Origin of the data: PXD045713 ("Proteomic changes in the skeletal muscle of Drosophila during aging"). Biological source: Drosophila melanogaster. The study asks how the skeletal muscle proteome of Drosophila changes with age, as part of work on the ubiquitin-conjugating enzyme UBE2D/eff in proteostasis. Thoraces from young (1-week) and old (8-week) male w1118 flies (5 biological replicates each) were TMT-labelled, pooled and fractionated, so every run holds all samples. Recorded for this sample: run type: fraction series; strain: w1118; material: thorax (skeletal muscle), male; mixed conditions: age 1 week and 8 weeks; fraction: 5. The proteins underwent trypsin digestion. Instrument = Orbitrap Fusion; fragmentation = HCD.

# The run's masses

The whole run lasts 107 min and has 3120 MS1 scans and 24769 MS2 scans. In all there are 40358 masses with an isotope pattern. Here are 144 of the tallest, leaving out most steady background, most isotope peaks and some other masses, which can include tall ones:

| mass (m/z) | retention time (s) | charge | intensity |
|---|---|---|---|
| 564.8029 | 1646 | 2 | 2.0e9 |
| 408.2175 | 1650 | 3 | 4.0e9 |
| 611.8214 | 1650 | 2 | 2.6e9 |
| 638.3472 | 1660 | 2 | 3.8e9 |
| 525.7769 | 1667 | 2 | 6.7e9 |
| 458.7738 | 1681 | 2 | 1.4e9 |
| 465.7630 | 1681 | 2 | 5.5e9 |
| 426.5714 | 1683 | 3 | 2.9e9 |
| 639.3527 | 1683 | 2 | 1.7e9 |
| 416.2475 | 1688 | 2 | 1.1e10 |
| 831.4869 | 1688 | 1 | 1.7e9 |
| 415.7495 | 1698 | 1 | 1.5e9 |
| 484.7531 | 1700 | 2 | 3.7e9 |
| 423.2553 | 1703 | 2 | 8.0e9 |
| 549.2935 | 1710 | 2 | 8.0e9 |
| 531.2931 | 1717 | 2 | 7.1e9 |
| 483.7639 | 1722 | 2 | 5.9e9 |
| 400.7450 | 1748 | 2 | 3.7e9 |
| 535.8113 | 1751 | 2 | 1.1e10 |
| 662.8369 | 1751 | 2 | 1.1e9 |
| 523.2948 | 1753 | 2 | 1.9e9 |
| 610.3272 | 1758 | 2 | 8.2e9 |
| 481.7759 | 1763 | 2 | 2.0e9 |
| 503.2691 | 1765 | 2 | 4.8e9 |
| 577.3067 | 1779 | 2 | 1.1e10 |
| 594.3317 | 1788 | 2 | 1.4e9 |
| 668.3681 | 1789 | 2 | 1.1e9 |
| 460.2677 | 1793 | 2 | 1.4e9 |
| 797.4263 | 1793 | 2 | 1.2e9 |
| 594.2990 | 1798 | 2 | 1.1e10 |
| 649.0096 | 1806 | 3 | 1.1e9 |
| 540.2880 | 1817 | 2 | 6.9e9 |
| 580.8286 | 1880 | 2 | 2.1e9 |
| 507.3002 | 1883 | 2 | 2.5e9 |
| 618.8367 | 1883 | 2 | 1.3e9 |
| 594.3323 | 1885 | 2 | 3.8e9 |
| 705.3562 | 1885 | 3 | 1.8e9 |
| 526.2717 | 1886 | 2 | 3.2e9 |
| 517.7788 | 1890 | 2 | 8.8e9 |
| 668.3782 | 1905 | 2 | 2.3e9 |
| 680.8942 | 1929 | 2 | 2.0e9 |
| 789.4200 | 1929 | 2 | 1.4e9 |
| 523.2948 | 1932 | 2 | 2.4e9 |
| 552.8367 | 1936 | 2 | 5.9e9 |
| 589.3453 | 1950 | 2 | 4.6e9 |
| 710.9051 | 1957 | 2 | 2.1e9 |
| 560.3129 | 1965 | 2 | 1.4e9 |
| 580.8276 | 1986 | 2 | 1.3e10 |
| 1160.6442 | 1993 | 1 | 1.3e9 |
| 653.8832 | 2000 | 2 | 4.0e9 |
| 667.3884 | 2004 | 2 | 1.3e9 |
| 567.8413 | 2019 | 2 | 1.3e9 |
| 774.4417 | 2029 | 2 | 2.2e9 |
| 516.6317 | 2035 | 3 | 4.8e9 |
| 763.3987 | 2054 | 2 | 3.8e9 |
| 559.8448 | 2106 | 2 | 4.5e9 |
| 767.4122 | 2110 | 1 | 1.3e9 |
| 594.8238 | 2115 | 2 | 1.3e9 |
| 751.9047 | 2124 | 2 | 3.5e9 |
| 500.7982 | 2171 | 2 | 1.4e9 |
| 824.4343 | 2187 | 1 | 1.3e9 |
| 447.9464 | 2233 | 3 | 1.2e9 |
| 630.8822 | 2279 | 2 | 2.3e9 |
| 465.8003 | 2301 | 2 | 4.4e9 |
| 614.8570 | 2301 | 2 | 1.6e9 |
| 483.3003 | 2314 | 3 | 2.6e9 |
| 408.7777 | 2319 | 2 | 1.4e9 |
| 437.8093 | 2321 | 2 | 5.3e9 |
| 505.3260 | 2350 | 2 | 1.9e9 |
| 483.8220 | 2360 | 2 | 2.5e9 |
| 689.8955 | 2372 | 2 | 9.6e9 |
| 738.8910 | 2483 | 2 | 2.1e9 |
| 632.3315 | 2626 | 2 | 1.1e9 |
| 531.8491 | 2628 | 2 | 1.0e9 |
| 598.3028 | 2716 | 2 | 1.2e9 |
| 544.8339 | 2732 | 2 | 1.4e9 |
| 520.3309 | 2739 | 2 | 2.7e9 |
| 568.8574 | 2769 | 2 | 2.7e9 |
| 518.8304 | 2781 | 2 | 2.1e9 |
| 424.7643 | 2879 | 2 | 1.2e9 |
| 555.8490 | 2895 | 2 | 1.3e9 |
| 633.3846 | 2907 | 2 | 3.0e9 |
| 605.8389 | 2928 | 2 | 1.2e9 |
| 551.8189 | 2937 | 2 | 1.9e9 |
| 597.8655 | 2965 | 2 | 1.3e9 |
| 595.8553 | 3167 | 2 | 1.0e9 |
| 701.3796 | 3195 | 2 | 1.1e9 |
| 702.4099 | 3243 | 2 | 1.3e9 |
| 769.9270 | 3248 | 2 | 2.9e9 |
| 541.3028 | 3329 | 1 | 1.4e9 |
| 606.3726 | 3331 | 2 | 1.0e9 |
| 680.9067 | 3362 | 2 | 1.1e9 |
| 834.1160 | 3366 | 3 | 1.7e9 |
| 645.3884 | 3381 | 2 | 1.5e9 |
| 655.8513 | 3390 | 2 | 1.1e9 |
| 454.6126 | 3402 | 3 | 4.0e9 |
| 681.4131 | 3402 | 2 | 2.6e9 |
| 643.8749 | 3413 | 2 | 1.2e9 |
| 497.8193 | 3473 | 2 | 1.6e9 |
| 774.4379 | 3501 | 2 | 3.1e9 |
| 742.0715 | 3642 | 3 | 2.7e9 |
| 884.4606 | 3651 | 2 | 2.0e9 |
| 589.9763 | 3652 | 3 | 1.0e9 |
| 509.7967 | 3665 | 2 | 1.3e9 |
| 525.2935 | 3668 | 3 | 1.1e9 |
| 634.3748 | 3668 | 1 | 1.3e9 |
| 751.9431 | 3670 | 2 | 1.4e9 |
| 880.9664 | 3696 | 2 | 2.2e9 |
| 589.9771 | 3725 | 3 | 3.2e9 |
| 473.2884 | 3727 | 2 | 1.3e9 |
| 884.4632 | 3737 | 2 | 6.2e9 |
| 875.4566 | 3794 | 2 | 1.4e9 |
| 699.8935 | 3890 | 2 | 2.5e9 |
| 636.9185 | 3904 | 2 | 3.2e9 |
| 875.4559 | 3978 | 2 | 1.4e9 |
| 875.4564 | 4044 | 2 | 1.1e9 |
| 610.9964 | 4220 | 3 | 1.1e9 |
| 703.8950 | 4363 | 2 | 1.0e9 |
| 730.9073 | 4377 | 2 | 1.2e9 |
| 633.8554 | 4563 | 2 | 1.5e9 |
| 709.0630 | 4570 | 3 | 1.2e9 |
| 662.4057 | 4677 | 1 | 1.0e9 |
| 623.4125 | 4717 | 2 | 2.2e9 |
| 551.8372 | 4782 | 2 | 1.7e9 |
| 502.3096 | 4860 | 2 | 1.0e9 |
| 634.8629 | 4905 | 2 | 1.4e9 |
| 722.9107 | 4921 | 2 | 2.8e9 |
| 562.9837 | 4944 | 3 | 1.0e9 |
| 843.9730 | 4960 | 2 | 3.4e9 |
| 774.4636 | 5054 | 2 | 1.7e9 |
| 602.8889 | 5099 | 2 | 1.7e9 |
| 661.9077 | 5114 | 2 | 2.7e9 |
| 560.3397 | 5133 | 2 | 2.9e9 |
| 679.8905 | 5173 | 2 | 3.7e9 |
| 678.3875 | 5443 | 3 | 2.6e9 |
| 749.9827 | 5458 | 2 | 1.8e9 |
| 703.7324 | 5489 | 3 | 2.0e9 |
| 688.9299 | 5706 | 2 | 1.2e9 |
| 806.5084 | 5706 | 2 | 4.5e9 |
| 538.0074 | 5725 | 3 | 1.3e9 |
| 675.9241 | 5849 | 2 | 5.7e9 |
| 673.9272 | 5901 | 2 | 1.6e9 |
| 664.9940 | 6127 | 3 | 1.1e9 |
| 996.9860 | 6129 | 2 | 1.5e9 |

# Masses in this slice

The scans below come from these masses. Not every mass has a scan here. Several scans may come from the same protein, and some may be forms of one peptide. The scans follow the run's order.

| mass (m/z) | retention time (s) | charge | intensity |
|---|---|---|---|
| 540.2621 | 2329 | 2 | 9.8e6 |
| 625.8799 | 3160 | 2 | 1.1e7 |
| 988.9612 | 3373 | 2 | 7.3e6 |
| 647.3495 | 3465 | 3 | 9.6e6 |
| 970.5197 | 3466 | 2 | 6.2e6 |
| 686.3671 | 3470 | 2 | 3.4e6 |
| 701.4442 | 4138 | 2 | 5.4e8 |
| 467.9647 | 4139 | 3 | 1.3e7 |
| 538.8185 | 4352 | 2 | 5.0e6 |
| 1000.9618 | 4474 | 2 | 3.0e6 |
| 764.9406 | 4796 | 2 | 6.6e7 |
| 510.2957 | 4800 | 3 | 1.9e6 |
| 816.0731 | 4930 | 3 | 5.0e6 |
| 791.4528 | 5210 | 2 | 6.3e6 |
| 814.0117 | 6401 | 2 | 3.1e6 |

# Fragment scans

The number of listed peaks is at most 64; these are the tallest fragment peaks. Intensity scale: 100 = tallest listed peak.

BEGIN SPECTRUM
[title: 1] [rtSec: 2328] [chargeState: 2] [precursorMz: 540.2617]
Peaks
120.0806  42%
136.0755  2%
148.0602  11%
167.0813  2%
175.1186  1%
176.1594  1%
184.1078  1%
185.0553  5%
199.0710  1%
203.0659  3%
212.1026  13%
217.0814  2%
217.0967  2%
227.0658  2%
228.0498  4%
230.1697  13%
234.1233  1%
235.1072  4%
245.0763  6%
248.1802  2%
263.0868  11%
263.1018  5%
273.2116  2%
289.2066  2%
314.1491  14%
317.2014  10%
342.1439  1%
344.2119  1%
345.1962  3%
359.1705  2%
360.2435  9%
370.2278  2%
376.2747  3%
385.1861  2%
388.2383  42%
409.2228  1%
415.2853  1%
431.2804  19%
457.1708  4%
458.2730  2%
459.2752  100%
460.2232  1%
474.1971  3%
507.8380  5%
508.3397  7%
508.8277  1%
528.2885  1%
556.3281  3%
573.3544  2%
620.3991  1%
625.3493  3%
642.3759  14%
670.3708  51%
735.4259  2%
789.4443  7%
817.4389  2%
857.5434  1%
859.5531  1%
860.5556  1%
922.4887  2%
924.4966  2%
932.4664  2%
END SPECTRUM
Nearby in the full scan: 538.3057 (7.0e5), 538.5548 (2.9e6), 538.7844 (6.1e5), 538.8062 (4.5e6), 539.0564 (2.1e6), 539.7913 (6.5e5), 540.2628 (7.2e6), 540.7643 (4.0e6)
Possible identities: {"[TMT6plex]-SAAPNFDE": 0.99}
Protein: GEO09626p1 (ND-MLRQ, Q8SYJ2)
Fragment assignments: 120.08 imm F, 148.06 y1, 184.11 PN-CO internal, 212.10 PN internal, 230.17 cleaved tag, 235.11 FD-CO internal, 245.08 y2-H2O, 263.09 y2, 263.10 FD internal, 289.21 a1, 317.20 b1, 359.17 PNF internal, 360.24 a2, 370.23 b2-H2O, 388.24 b2, 431.28 a3, 459.28 b3, 474.20 PNFD internal, 556.33 b4, 642.38 a5, 670.37 b5, 789.44 a6, 817.44 b6, 932.47 b7

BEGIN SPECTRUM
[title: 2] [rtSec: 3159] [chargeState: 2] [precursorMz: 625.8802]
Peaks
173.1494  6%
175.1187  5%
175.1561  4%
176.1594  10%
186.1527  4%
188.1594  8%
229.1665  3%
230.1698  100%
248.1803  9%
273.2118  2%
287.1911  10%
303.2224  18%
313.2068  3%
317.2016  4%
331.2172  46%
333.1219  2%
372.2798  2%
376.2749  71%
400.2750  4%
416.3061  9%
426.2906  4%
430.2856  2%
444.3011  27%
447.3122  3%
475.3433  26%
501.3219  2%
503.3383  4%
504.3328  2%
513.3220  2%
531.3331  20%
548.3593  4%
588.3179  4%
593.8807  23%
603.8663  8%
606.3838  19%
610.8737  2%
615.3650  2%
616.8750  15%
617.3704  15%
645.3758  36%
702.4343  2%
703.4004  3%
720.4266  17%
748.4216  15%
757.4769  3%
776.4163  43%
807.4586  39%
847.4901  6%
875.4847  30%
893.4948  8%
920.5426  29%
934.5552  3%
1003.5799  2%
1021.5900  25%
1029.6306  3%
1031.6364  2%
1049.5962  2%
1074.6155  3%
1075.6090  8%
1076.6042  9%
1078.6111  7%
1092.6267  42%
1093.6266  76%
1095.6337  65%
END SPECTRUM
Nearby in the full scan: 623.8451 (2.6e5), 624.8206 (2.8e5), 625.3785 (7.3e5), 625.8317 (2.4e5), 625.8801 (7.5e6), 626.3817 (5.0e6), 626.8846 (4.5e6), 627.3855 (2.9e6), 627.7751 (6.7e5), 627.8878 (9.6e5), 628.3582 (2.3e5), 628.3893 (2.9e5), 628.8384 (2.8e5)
Possible identities: {"[TMT6plex]-TLSNMVK[TMT6plex]": 0.99}
Protein: Protein arginine N-methyltransferase 5 (csul, Q9U6Y9)
Fragment assignments: 230.17 cleaved tag, 303.22 a1, 331.22 b1, 333.12 SNM internal, 376.27 y1, 416.31 a2, 426.29 b2-H2O, 444.30 b2, 475.34 y2, 503.34 a3, 513.32 b3-H2O, 531.33 b3, 606.38 y3, 616.88 p-H2O^2+, 617.37 p-NH3^2+, 645.38 b4, 703.40 y4-NH3, 720.43 y4, 748.42 a5, 776.42 b5, 807.46 y5, 847.49 a6, 875.48 b6, 920.54 y6

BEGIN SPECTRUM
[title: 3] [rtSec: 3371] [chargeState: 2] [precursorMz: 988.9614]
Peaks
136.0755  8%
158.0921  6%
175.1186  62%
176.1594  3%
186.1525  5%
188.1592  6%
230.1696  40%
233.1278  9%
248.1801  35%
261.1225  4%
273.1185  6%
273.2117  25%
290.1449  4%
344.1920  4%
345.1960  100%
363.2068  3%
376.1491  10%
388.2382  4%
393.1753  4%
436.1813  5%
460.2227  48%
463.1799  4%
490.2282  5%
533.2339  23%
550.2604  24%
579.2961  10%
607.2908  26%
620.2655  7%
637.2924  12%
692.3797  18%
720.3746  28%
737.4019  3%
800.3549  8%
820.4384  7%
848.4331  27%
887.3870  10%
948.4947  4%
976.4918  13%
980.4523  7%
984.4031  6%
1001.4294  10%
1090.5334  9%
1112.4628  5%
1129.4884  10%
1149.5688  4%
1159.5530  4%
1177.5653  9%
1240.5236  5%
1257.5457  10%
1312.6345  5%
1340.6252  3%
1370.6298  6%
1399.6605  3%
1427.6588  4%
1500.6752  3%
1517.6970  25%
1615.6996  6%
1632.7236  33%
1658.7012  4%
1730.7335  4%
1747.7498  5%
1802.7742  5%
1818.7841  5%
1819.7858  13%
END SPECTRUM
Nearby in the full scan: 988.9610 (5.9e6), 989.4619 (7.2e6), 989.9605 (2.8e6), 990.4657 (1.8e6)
Possible identities: {"[TMT6plex]-DDFLQQNSYSPYDR": 0.99}
Protein: V-type proton ATPase catalytic subunit A isoform 1 (Vha68-1, P48602)
Fragment assignments: 136.08 imm Y, 158.09 y1-NH3, 175.12 y1, 230.17 cleaved tag, 233.13 PY-CO internal, 261.12 PY internal, 273.12 y2-NH3, 290.14 y2, 345.20 b1, 376.15 PYD internal, 436.18 y3-NH3, 460.22 b2, 463.18 SPYD internal, 533.23 y4-NH3, 550.26 y4, 579.30 a3, 607.29 b3, 620.27 y5-NH3, 637.29 y5, 692.38 a4, 720.37 b4, 800.35 y6, 820.44 a5, 848.43 b5, 887.39 y7, 948.49 a6, 976.49 b6, 980.45 p-NH3^2+, 984.40 y8-NH3, 1001.43 y8, 1090.53 b7, 1112.46 y9-NH3, 1129.49 y9, 1149.57 a8, 1159.55 b8-H2O, 1177.57 b8, 1240.52 y10-NH3, 1257.55 y10, 1312.63 a9, 1340.63 b9, 1370.63 y11, 1399.66 a10, 1427.66 b10, 1500.68 y12-NH3, 1517.70 y12, 1615.70 y13-NH3, 1632.72 y13

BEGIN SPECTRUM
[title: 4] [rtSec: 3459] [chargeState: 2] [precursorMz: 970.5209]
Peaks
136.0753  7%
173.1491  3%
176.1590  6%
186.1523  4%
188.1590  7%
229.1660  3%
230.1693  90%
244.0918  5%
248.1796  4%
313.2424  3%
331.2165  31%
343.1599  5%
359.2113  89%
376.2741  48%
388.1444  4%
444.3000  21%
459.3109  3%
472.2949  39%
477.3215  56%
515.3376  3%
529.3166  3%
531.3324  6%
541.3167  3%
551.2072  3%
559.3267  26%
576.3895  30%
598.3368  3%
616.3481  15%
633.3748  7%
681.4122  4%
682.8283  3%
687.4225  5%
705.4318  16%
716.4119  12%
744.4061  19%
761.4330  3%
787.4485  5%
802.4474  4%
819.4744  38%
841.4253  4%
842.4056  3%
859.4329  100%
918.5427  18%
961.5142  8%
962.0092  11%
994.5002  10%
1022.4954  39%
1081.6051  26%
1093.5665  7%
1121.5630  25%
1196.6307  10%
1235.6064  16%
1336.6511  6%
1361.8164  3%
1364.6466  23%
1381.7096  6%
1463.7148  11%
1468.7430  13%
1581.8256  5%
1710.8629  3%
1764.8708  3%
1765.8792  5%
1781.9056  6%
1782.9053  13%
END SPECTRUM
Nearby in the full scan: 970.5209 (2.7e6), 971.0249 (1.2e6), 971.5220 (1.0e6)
Possible identities: {"[TMT6plex]-EISGQDYVNEVTK[TMT6plex]": 0.99}
Protein: Phosducin-like protein 2 (PhLP2, Q8MR62)
Fragment assignments: 136.08 imm Y, 230.17 cleaved tag, 244.09 QD internal, 331.22 a1, 343.16 VNE internal, 359.21 b1, 376.27 y1, 388.14 SGQD internal, 444.30 a2, 459.31 y2-H2O, 472.29 b2, 477.32 y2, 531.33 a3, 559.33 b3, 576.39 y3, 598.34 b4-H2O, 616.35 b4, 687.42 y4-H2O, 705.43 y4, 716.41 a5, 744.41 b5, 802.45 y5-NH3, 819.47 y5, 841.43 b6-H2O, 842.41 b6-NH3, 859.43 b6, 918.54 y6, 961.51 p-H2O^2+, 962.01 p-NH3^2+, 994.50 a7, 1022.50 b7, 1081.61 y7, 1093.57 a8, 1121.56 b8, 1196.63 y8, 1235.61 b9, 1336.65 a10, 1364.65 b10, 1381.71 y10, 1463.71 b11, 1468.74 y11, 1581.83 y12

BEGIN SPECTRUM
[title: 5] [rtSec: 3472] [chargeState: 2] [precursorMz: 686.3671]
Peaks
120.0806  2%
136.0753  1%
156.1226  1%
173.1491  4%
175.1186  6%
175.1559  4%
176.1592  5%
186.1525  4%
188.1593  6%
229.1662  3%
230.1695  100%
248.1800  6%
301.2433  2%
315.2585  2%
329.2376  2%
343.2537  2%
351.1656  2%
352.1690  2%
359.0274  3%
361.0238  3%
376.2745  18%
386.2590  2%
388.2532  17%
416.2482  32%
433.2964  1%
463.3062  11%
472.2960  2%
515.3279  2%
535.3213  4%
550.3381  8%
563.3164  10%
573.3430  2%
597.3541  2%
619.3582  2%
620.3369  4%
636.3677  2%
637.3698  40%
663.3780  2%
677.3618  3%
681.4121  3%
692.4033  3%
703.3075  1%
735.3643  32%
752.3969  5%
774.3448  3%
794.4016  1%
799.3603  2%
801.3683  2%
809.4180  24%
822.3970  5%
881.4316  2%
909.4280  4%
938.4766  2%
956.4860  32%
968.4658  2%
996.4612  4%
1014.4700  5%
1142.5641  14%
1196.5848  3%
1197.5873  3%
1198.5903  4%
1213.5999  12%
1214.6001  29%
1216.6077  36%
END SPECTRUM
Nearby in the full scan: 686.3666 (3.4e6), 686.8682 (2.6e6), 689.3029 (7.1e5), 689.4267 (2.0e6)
Possible identities: {"[TMT6plex]-WFGDSSSK[TMT6plex]": 0.99}
Protein: Cysteine protease (Atg4b, Q9VF80)
Fragment assignments: 120.08 imm F, 230.17 cleaved tag, 376.27 y1, 388.25 a1, 416.25 b1, 463.31 y2, 535.32 a2, 550.34 y3, 563.32 b2, 619.36 y4-H2O, 620.34 b3, 637.37 y4, 677.36 p-H2O^2+, 735.36 b4, 752.40 y5, 794.40 a5, 809.42 y6, 822.40 b5, 881.43 a6, 909.43 b6, 938.48 y7-H2O, 956.49 y7, 968.47 a7, 996.46 b7

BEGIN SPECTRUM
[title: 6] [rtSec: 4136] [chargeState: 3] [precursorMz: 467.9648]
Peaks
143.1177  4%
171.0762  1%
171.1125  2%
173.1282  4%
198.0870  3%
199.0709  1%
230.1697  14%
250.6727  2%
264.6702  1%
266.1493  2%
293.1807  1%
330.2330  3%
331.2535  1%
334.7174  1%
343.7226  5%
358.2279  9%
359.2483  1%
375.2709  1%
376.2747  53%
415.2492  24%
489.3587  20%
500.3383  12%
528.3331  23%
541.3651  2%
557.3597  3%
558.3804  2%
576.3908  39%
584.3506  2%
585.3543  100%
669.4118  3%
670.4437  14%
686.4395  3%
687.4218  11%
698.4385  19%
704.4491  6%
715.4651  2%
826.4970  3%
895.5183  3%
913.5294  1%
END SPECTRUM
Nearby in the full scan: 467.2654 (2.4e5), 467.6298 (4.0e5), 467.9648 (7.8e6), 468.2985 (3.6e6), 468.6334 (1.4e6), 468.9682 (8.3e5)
Possible identities: {"[TMT6plex]-QGLGLQSLK[TMT6plex]": 0.99}
Protein: GEO09626p1 (ND-MLRQ, Q8SYJ2)
Fragment assignments: 143.12 GL-CO internal, 171.11 GL internal, 230.17 cleaved tag, 330.23 a1, 343.72 y4-H2O^2+, 358.23 b1, 359.25 y1-NH3, 376.27 y1, 415.25 b2, 489.36 y2, 500.34 a3, 528.33 b3, 557.36 a4, 558.38 y3-H2O, 576.39 y3, 585.35 b4, 670.44 a5, 686.44 y4-H2O, 687.42 y4-NH3, 698.44 b5, 704.45 y4, 826.50 b6, 895.52 b7-H2O, 913.53 b7

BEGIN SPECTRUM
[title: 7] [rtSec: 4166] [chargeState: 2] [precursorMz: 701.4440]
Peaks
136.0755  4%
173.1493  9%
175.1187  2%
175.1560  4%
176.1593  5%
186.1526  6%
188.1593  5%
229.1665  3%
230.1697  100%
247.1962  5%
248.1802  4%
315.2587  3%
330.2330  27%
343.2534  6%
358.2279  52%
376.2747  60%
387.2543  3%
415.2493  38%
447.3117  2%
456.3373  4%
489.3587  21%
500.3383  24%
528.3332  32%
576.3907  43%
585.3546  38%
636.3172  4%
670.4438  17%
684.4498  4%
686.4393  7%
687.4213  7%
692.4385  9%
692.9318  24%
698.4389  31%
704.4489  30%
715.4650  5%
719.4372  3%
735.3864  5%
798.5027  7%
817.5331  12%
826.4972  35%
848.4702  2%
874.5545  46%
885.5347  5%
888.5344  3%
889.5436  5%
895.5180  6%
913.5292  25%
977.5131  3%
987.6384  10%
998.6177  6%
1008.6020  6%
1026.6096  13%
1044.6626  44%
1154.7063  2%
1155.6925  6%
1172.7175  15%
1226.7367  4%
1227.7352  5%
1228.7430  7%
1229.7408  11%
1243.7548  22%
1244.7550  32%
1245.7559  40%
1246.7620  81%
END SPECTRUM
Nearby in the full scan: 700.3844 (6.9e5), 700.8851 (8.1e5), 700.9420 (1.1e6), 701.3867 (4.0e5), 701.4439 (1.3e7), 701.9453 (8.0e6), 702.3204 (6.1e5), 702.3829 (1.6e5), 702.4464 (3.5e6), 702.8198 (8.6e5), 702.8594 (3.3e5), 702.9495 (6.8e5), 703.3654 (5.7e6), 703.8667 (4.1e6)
Same neutral mass as scan 6, in a different charge state and at about the same time. Recurring here: that scan's b4, b5, b6, b7, y1, y2, y3 and y4.
Possible identities: {"[TMT6plex]-QGLGLQSLK[TMT6plex]": 0.99}
Protein: GEO09626p1 (ND-MLRQ, Q8SYJ2)
Fragment assignments: 230.17 cleaved tag, 330.23 a1, 358.23 b1, 376.27 y1, 387.25 a2, 415.25 b2, 489.36 y2, 500.34 a3, 528.33 b3, 576.39 y3, 585.35 b4, 670.44 a5, 686.44 y4-H2O, 687.42 y4-NH3, 692.44 p-H2O^2+, 692.93 p-NH3^2+, 698.44 b5, 704.45 y4, 798.50 a6, 817.53 y5, 826.50 b6, 874.55 y6, 885.53 a7, 895.52 b7-H2O, 913.53 b7, 987.64 y7, 998.62 a8, 1008.60 b8-H2O, 1026.61 b8, 1044.66 y8

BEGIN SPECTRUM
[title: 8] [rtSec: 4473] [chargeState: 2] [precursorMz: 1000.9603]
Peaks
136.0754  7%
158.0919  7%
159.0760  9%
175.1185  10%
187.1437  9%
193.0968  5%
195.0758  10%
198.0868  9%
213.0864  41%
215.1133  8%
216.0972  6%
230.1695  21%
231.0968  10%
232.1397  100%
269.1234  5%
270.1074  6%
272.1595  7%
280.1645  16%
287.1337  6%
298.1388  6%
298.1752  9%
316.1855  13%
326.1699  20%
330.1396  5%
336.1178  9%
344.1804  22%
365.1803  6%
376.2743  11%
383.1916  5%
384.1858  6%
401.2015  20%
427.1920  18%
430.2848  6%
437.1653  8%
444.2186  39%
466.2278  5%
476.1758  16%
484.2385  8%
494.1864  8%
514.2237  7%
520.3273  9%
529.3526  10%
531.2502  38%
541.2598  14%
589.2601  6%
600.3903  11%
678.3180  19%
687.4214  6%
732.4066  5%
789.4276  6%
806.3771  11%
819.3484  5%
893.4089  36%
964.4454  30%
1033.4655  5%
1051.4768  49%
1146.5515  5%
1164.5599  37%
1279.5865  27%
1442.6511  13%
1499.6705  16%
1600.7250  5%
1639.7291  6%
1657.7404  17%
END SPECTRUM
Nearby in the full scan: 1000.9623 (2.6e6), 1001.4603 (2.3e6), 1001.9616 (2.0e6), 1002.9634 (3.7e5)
Possible identities: {"[Acetyl]-STIGTGYDLSASQFSPDGR": 0.99}
Protein: Proteasome subunit alpha type-3 (Prosalpha7, Q9V5C6)
Fragment assignments: 136.08 imm Y, 158.09 y1-NH3, 159.08 GT internal, 175.12 y1, 198.09 SQ-H2O internal, 213.09 b2-H2O, 215.11 y2-NH3, 216.10 SQ internal, 231.10 b2, 232.14 y2, 269.12 ASQ-H2O internal, 270.11 PDG internal, 272.16 TIG internal, 287.13 ASQ internal, 316.19 a3, 326.17 b3-H2O, 330.14 y3-NH3, 336.12 GYD internal, 344.18 b3, 383.19 b4-H2O, 401.20 b4, 427.19 y4-NH3, 437.17 TGYD internal, 444.22 y4, 484.24 b5-H2O, 514.22 y5-NH3, 531.25 y5, 541.26 b6-H2O, 678.32 y6, 806.38 y7, 819.35 b8-H2O, 893.41 y8, 964.45 y9, 1033.47 y10-H2O, 1051.48 y10, 1146.55 y11-H2O, 1164.56 y11, 1279.59 y12, 1442.65 y13, 1499.67 y14, 1600.73 y15, 1639.73 y16-H2O, 1657.74 y16

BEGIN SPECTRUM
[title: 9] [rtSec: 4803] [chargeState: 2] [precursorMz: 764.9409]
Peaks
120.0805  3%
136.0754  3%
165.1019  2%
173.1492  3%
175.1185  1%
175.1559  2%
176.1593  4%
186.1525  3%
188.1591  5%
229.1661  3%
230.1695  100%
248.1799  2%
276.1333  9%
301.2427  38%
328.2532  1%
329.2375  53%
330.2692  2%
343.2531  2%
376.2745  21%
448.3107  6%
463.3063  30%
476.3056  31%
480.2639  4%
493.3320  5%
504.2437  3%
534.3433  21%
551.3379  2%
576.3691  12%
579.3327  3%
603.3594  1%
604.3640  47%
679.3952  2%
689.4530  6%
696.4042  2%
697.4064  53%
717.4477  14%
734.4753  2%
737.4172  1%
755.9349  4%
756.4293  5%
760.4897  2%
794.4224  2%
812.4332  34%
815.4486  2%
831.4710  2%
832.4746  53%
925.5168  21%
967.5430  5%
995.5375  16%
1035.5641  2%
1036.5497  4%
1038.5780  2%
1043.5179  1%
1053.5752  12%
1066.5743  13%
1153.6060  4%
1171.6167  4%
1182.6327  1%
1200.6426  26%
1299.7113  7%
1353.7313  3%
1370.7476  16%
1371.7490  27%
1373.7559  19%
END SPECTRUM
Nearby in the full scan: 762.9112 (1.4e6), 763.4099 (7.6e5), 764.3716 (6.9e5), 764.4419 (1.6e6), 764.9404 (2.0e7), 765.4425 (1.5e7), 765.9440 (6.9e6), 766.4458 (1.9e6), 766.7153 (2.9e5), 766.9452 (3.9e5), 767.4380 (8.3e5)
Possible identities: {"[TMT6plex]-VFQIDYASK[TMT6plex]": 0.99}
Protein: Proteasome subunit alpha type-3 (Prosalpha7, Q9V5C6)
Fragment assignments: 120.08 imm F, 136.08 imm Y, 230.17 cleaved tag, 276.13 FQ internal, 301.24 a1, 329.24 b1, 376.27 y1, 448.31 a2, 463.31 y2, 476.31 b2, 504.24 FQID internal, 534.34 y3, 576.37 a3, 604.36 b3, 679.40 y4-H2O, 689.45 a4, 697.41 y4, 717.45 b4, 755.93 p-H2O^2+, 756.43 p-NH3^2+, 794.42 y5-H2O, 812.43 y5, 815.45 b5-NH3, 832.47 b5, 925.52 y6, 967.54 a6, 995.54 b6, 1035.56 y7-H2O, 1036.55 y7-NH3, 1038.58 a7, 1053.58 y7, 1066.57 b7, 1153.61 b8, 1182.63 y8-H2O, 1200.64 y8

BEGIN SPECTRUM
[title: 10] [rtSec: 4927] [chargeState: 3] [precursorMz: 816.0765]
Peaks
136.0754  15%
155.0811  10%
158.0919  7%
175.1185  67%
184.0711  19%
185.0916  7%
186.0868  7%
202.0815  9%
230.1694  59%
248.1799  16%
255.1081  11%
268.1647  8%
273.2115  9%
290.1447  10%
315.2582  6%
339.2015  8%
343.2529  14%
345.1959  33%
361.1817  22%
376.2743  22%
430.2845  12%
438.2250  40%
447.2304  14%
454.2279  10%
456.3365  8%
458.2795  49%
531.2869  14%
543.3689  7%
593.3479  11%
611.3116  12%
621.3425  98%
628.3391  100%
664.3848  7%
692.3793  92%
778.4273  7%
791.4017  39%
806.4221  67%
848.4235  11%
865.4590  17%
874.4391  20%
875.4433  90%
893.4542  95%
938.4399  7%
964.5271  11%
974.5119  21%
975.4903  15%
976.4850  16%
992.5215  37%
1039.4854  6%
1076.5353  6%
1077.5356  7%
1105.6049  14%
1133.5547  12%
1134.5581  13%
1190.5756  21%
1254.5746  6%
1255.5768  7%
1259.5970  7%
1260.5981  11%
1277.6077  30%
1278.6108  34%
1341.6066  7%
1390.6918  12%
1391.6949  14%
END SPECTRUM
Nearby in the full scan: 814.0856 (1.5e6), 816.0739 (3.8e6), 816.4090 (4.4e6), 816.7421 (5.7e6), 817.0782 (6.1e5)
Possible identities: {"[TMT6plex]-DLYANSVLSGGTTM[Oxidation]YPGIADR": 0.99}
Protein: Actin, indirect flight muscle (Act88F, P83967)
Fragment assignments: 136.08 imm Y, 155.08 PG internal, 158.09 y1-NH3, 175.12 y1, 184.07 NS-H2O internal, 186.09 AN internal, 202.08 NS internal, 230.17 cleaved tag, 268.16 PGI internal, 290.14 y2, 339.20 PGIA internal, 345.20 b1, 361.18 y3, 430.28 a2, 454.23 PGIAD internal, 458.28 b2, 531.29 y5, 593.35 a3, 611.31 y6-NH3, 621.34 b3, 628.34 y6, 664.38 a4, 692.38 b4, 778.43 a5, 791.40 y7, 806.42 b5, 865.46 a6, 874.44 y8-CH4SO, 875.44 b6-H2O, 893.45 b6, 938.44 y8, 964.53 a7, 974.51 b7-H2O, 975.49 b7-NH3, 976.49 b7-NH3 isotope, 992.52 b7, 1039.49 y9, 1076.54 y10-CH4SO, 1077.54 y10-CH4SO isotope, 1105.60 b8, 1133.55 y11-CH4SO, 1134.56 y11-CH4SO isotope, 1190.58 y12-CH4SO, 1254.57 y12, 1255.58 y12 isotope, 1277.61 y13-CH4SO, 1278.61 y13-CH4SO isotope, 1341.61 y13, 1390.69 b12-NH3, 1391.69 b12-NH3 isotope

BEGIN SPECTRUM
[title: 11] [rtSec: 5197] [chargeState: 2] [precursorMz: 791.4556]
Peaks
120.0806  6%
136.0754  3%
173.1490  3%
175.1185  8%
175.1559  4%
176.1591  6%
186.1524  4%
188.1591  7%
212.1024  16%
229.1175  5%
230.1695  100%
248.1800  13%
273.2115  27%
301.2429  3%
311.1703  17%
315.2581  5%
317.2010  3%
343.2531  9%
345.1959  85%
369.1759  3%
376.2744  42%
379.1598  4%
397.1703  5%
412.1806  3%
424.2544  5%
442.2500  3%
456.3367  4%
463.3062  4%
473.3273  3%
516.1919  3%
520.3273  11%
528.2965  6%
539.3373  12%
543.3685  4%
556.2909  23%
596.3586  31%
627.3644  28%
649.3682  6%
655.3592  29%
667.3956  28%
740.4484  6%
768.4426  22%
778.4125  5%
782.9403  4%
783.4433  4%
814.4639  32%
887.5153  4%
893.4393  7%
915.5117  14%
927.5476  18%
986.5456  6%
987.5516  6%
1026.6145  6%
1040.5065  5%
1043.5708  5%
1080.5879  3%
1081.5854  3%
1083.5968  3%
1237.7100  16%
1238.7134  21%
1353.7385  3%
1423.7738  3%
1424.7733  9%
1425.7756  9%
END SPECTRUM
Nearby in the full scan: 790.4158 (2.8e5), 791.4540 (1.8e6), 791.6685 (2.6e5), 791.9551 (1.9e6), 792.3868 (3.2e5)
Possible identities: {"[TMT6plex]-DPNVLFAGYK[TMT6plex]": 0.99}
Protein: DNA-directed RNA polymerase II subunit RPB11 (Polr2J, Q9VJE4)
Fragment assignments: 120.08 imm F, 136.08 imm Y, 212.10 PN internal, 230.17 cleaved tag, 311.17 PNV internal, 317.20 a1, 345.20 b1, 376.27 y1, 424.25 PNVL internal, 442.25 b2, 528.30 a3, 539.34 y2, 556.29 b3, 596.36 y3, 627.36 a4, 655.36 b4, 667.40 y4, 740.45 a5, 768.44 b5, 782.94 p-NH3^2+, 783.44 p-NH3^2+ isotope, 814.46 y5, 887.52 a6, 915.51 b6, 927.55 y6, 986.55 b7, 987.55 b7 isotope, 1026.61 y7, 1043.57 b8, 1237.71 y9, 1238.71 y9 isotope

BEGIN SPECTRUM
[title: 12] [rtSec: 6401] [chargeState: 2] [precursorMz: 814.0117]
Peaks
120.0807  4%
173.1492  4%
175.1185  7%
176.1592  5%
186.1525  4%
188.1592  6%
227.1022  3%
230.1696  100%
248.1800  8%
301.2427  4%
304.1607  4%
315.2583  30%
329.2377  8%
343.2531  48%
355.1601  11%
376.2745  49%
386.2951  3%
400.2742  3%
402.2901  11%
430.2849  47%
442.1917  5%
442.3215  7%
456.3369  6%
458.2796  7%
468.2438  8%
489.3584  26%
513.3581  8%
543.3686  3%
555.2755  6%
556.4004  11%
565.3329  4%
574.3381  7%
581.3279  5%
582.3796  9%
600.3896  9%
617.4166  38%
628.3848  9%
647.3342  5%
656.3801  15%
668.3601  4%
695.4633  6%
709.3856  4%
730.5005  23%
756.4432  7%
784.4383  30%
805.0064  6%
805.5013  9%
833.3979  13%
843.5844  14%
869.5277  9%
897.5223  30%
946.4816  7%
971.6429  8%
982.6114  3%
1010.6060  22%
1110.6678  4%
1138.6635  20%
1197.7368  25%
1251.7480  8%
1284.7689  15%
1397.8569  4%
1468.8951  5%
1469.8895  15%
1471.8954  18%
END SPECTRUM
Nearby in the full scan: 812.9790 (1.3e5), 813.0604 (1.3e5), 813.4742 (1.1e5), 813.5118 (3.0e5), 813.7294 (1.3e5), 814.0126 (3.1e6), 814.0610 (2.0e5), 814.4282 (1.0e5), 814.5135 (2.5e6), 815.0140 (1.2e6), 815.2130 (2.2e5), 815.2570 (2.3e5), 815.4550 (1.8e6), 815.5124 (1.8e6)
Possible identities: {"[TMT6plex]-LSPEQLIQIK[TMT6plex]": 0.99}
Protein: Probable prefoldin subunit 5 (Pfdn5, Q9VCZ8)
Fragment assignments: 227.10 PE internal, 230.17 cleaved tag, 315.26 a1, 343.25 b1, 355.16 PEQ internal, 376.27 y1, 402.29 a2, 430.28 b2, 442.19 SPEQ internal, 468.24 PEQL internal, 489.36 y2, 581.33 PEQLI internal, 600.39 y3-NH3, 617.42 y3, 628.38 a4, 656.38 b4, 709.39 PEQLIQ internal, 730.50 y4, 756.44 a5, 784.44 b5, 805.01 p-H2O^2+, 805.50 p-NH3^2+, 843.58 y5, 869.53 a6, 897.52 b6, 971.64 y6, 982.61 a7, 1010.61 b7, 1110.67 a8, 1138.66 b8, 1197.74 y8, 1251.75 b9, 1284.77 y9

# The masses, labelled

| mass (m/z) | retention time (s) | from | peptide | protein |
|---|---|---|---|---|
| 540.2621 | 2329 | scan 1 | [TMT6plex]-SAAPNFDE | ND-MLRQ |
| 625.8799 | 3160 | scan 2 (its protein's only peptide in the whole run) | [TMT6plex]-TLSNMVK[TMT6plex] | csul (rests on one peptide) |
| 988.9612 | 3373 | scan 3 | [TMT6plex]-DDFLQQNSYSPYDR | Vha68-1 |
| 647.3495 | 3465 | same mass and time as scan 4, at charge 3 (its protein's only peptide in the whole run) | [TMT6plex]-EISGQDYVNEVTK[TMT6plex] | PhLP2 (rests on one peptide) |
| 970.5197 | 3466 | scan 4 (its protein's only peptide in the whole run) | [TMT6plex]-EISGQDYVNEVTK[TMT6plex] | PhLP2 (rests on one peptide) |
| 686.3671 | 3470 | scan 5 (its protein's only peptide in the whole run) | [TMT6plex]-WFGDSSSK[TMT6plex] | Atg4b (rests on one peptide) |
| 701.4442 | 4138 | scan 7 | [TMT6plex]-QGLGLQSLK[TMT6plex] | ND-MLRQ |
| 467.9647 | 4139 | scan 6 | [TMT6plex]-QGLGLQSLK[TMT6plex] | ND-MLRQ |
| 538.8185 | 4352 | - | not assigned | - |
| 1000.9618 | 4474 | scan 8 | [Acetyl]-STIGTGYDLSASQFSPDGR | Prosalpha7 |
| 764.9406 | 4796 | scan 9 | [TMT6plex]-VFQIDYASK[TMT6plex] | Prosalpha7 |
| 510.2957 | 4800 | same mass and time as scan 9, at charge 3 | [TMT6plex]-VFQIDYASK[TMT6plex] | Prosalpha7 |
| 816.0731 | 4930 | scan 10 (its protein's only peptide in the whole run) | [TMT6plex]-DLYANSVLSGGTTM[Oxidation]YPGIADR | Act88F (rests on one peptide) |
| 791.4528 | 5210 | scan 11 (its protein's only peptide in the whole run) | [TMT6plex]-DPNVLFAGYK[TMT6plex] | Polr2J (rests on one peptide) |
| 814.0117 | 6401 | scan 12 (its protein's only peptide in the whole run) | [TMT6plex]-LSPEQLIQIK[TMT6plex] | Pfdn5 (rests on one peptide) |

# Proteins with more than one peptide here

- Scans 1, 6 and 7: 2 peptides of GEO09626p1 (ND-MLRQ, Q8SYJ2). These scans cover residues 2-10 and 76-83 of its 83 residues.
- Scans 8 and 9: 2 peptides of Proteasome subunit alpha type-3 (Prosalpha7, Q9V5C6). These scans cover residues 2-29 of its 253 residues.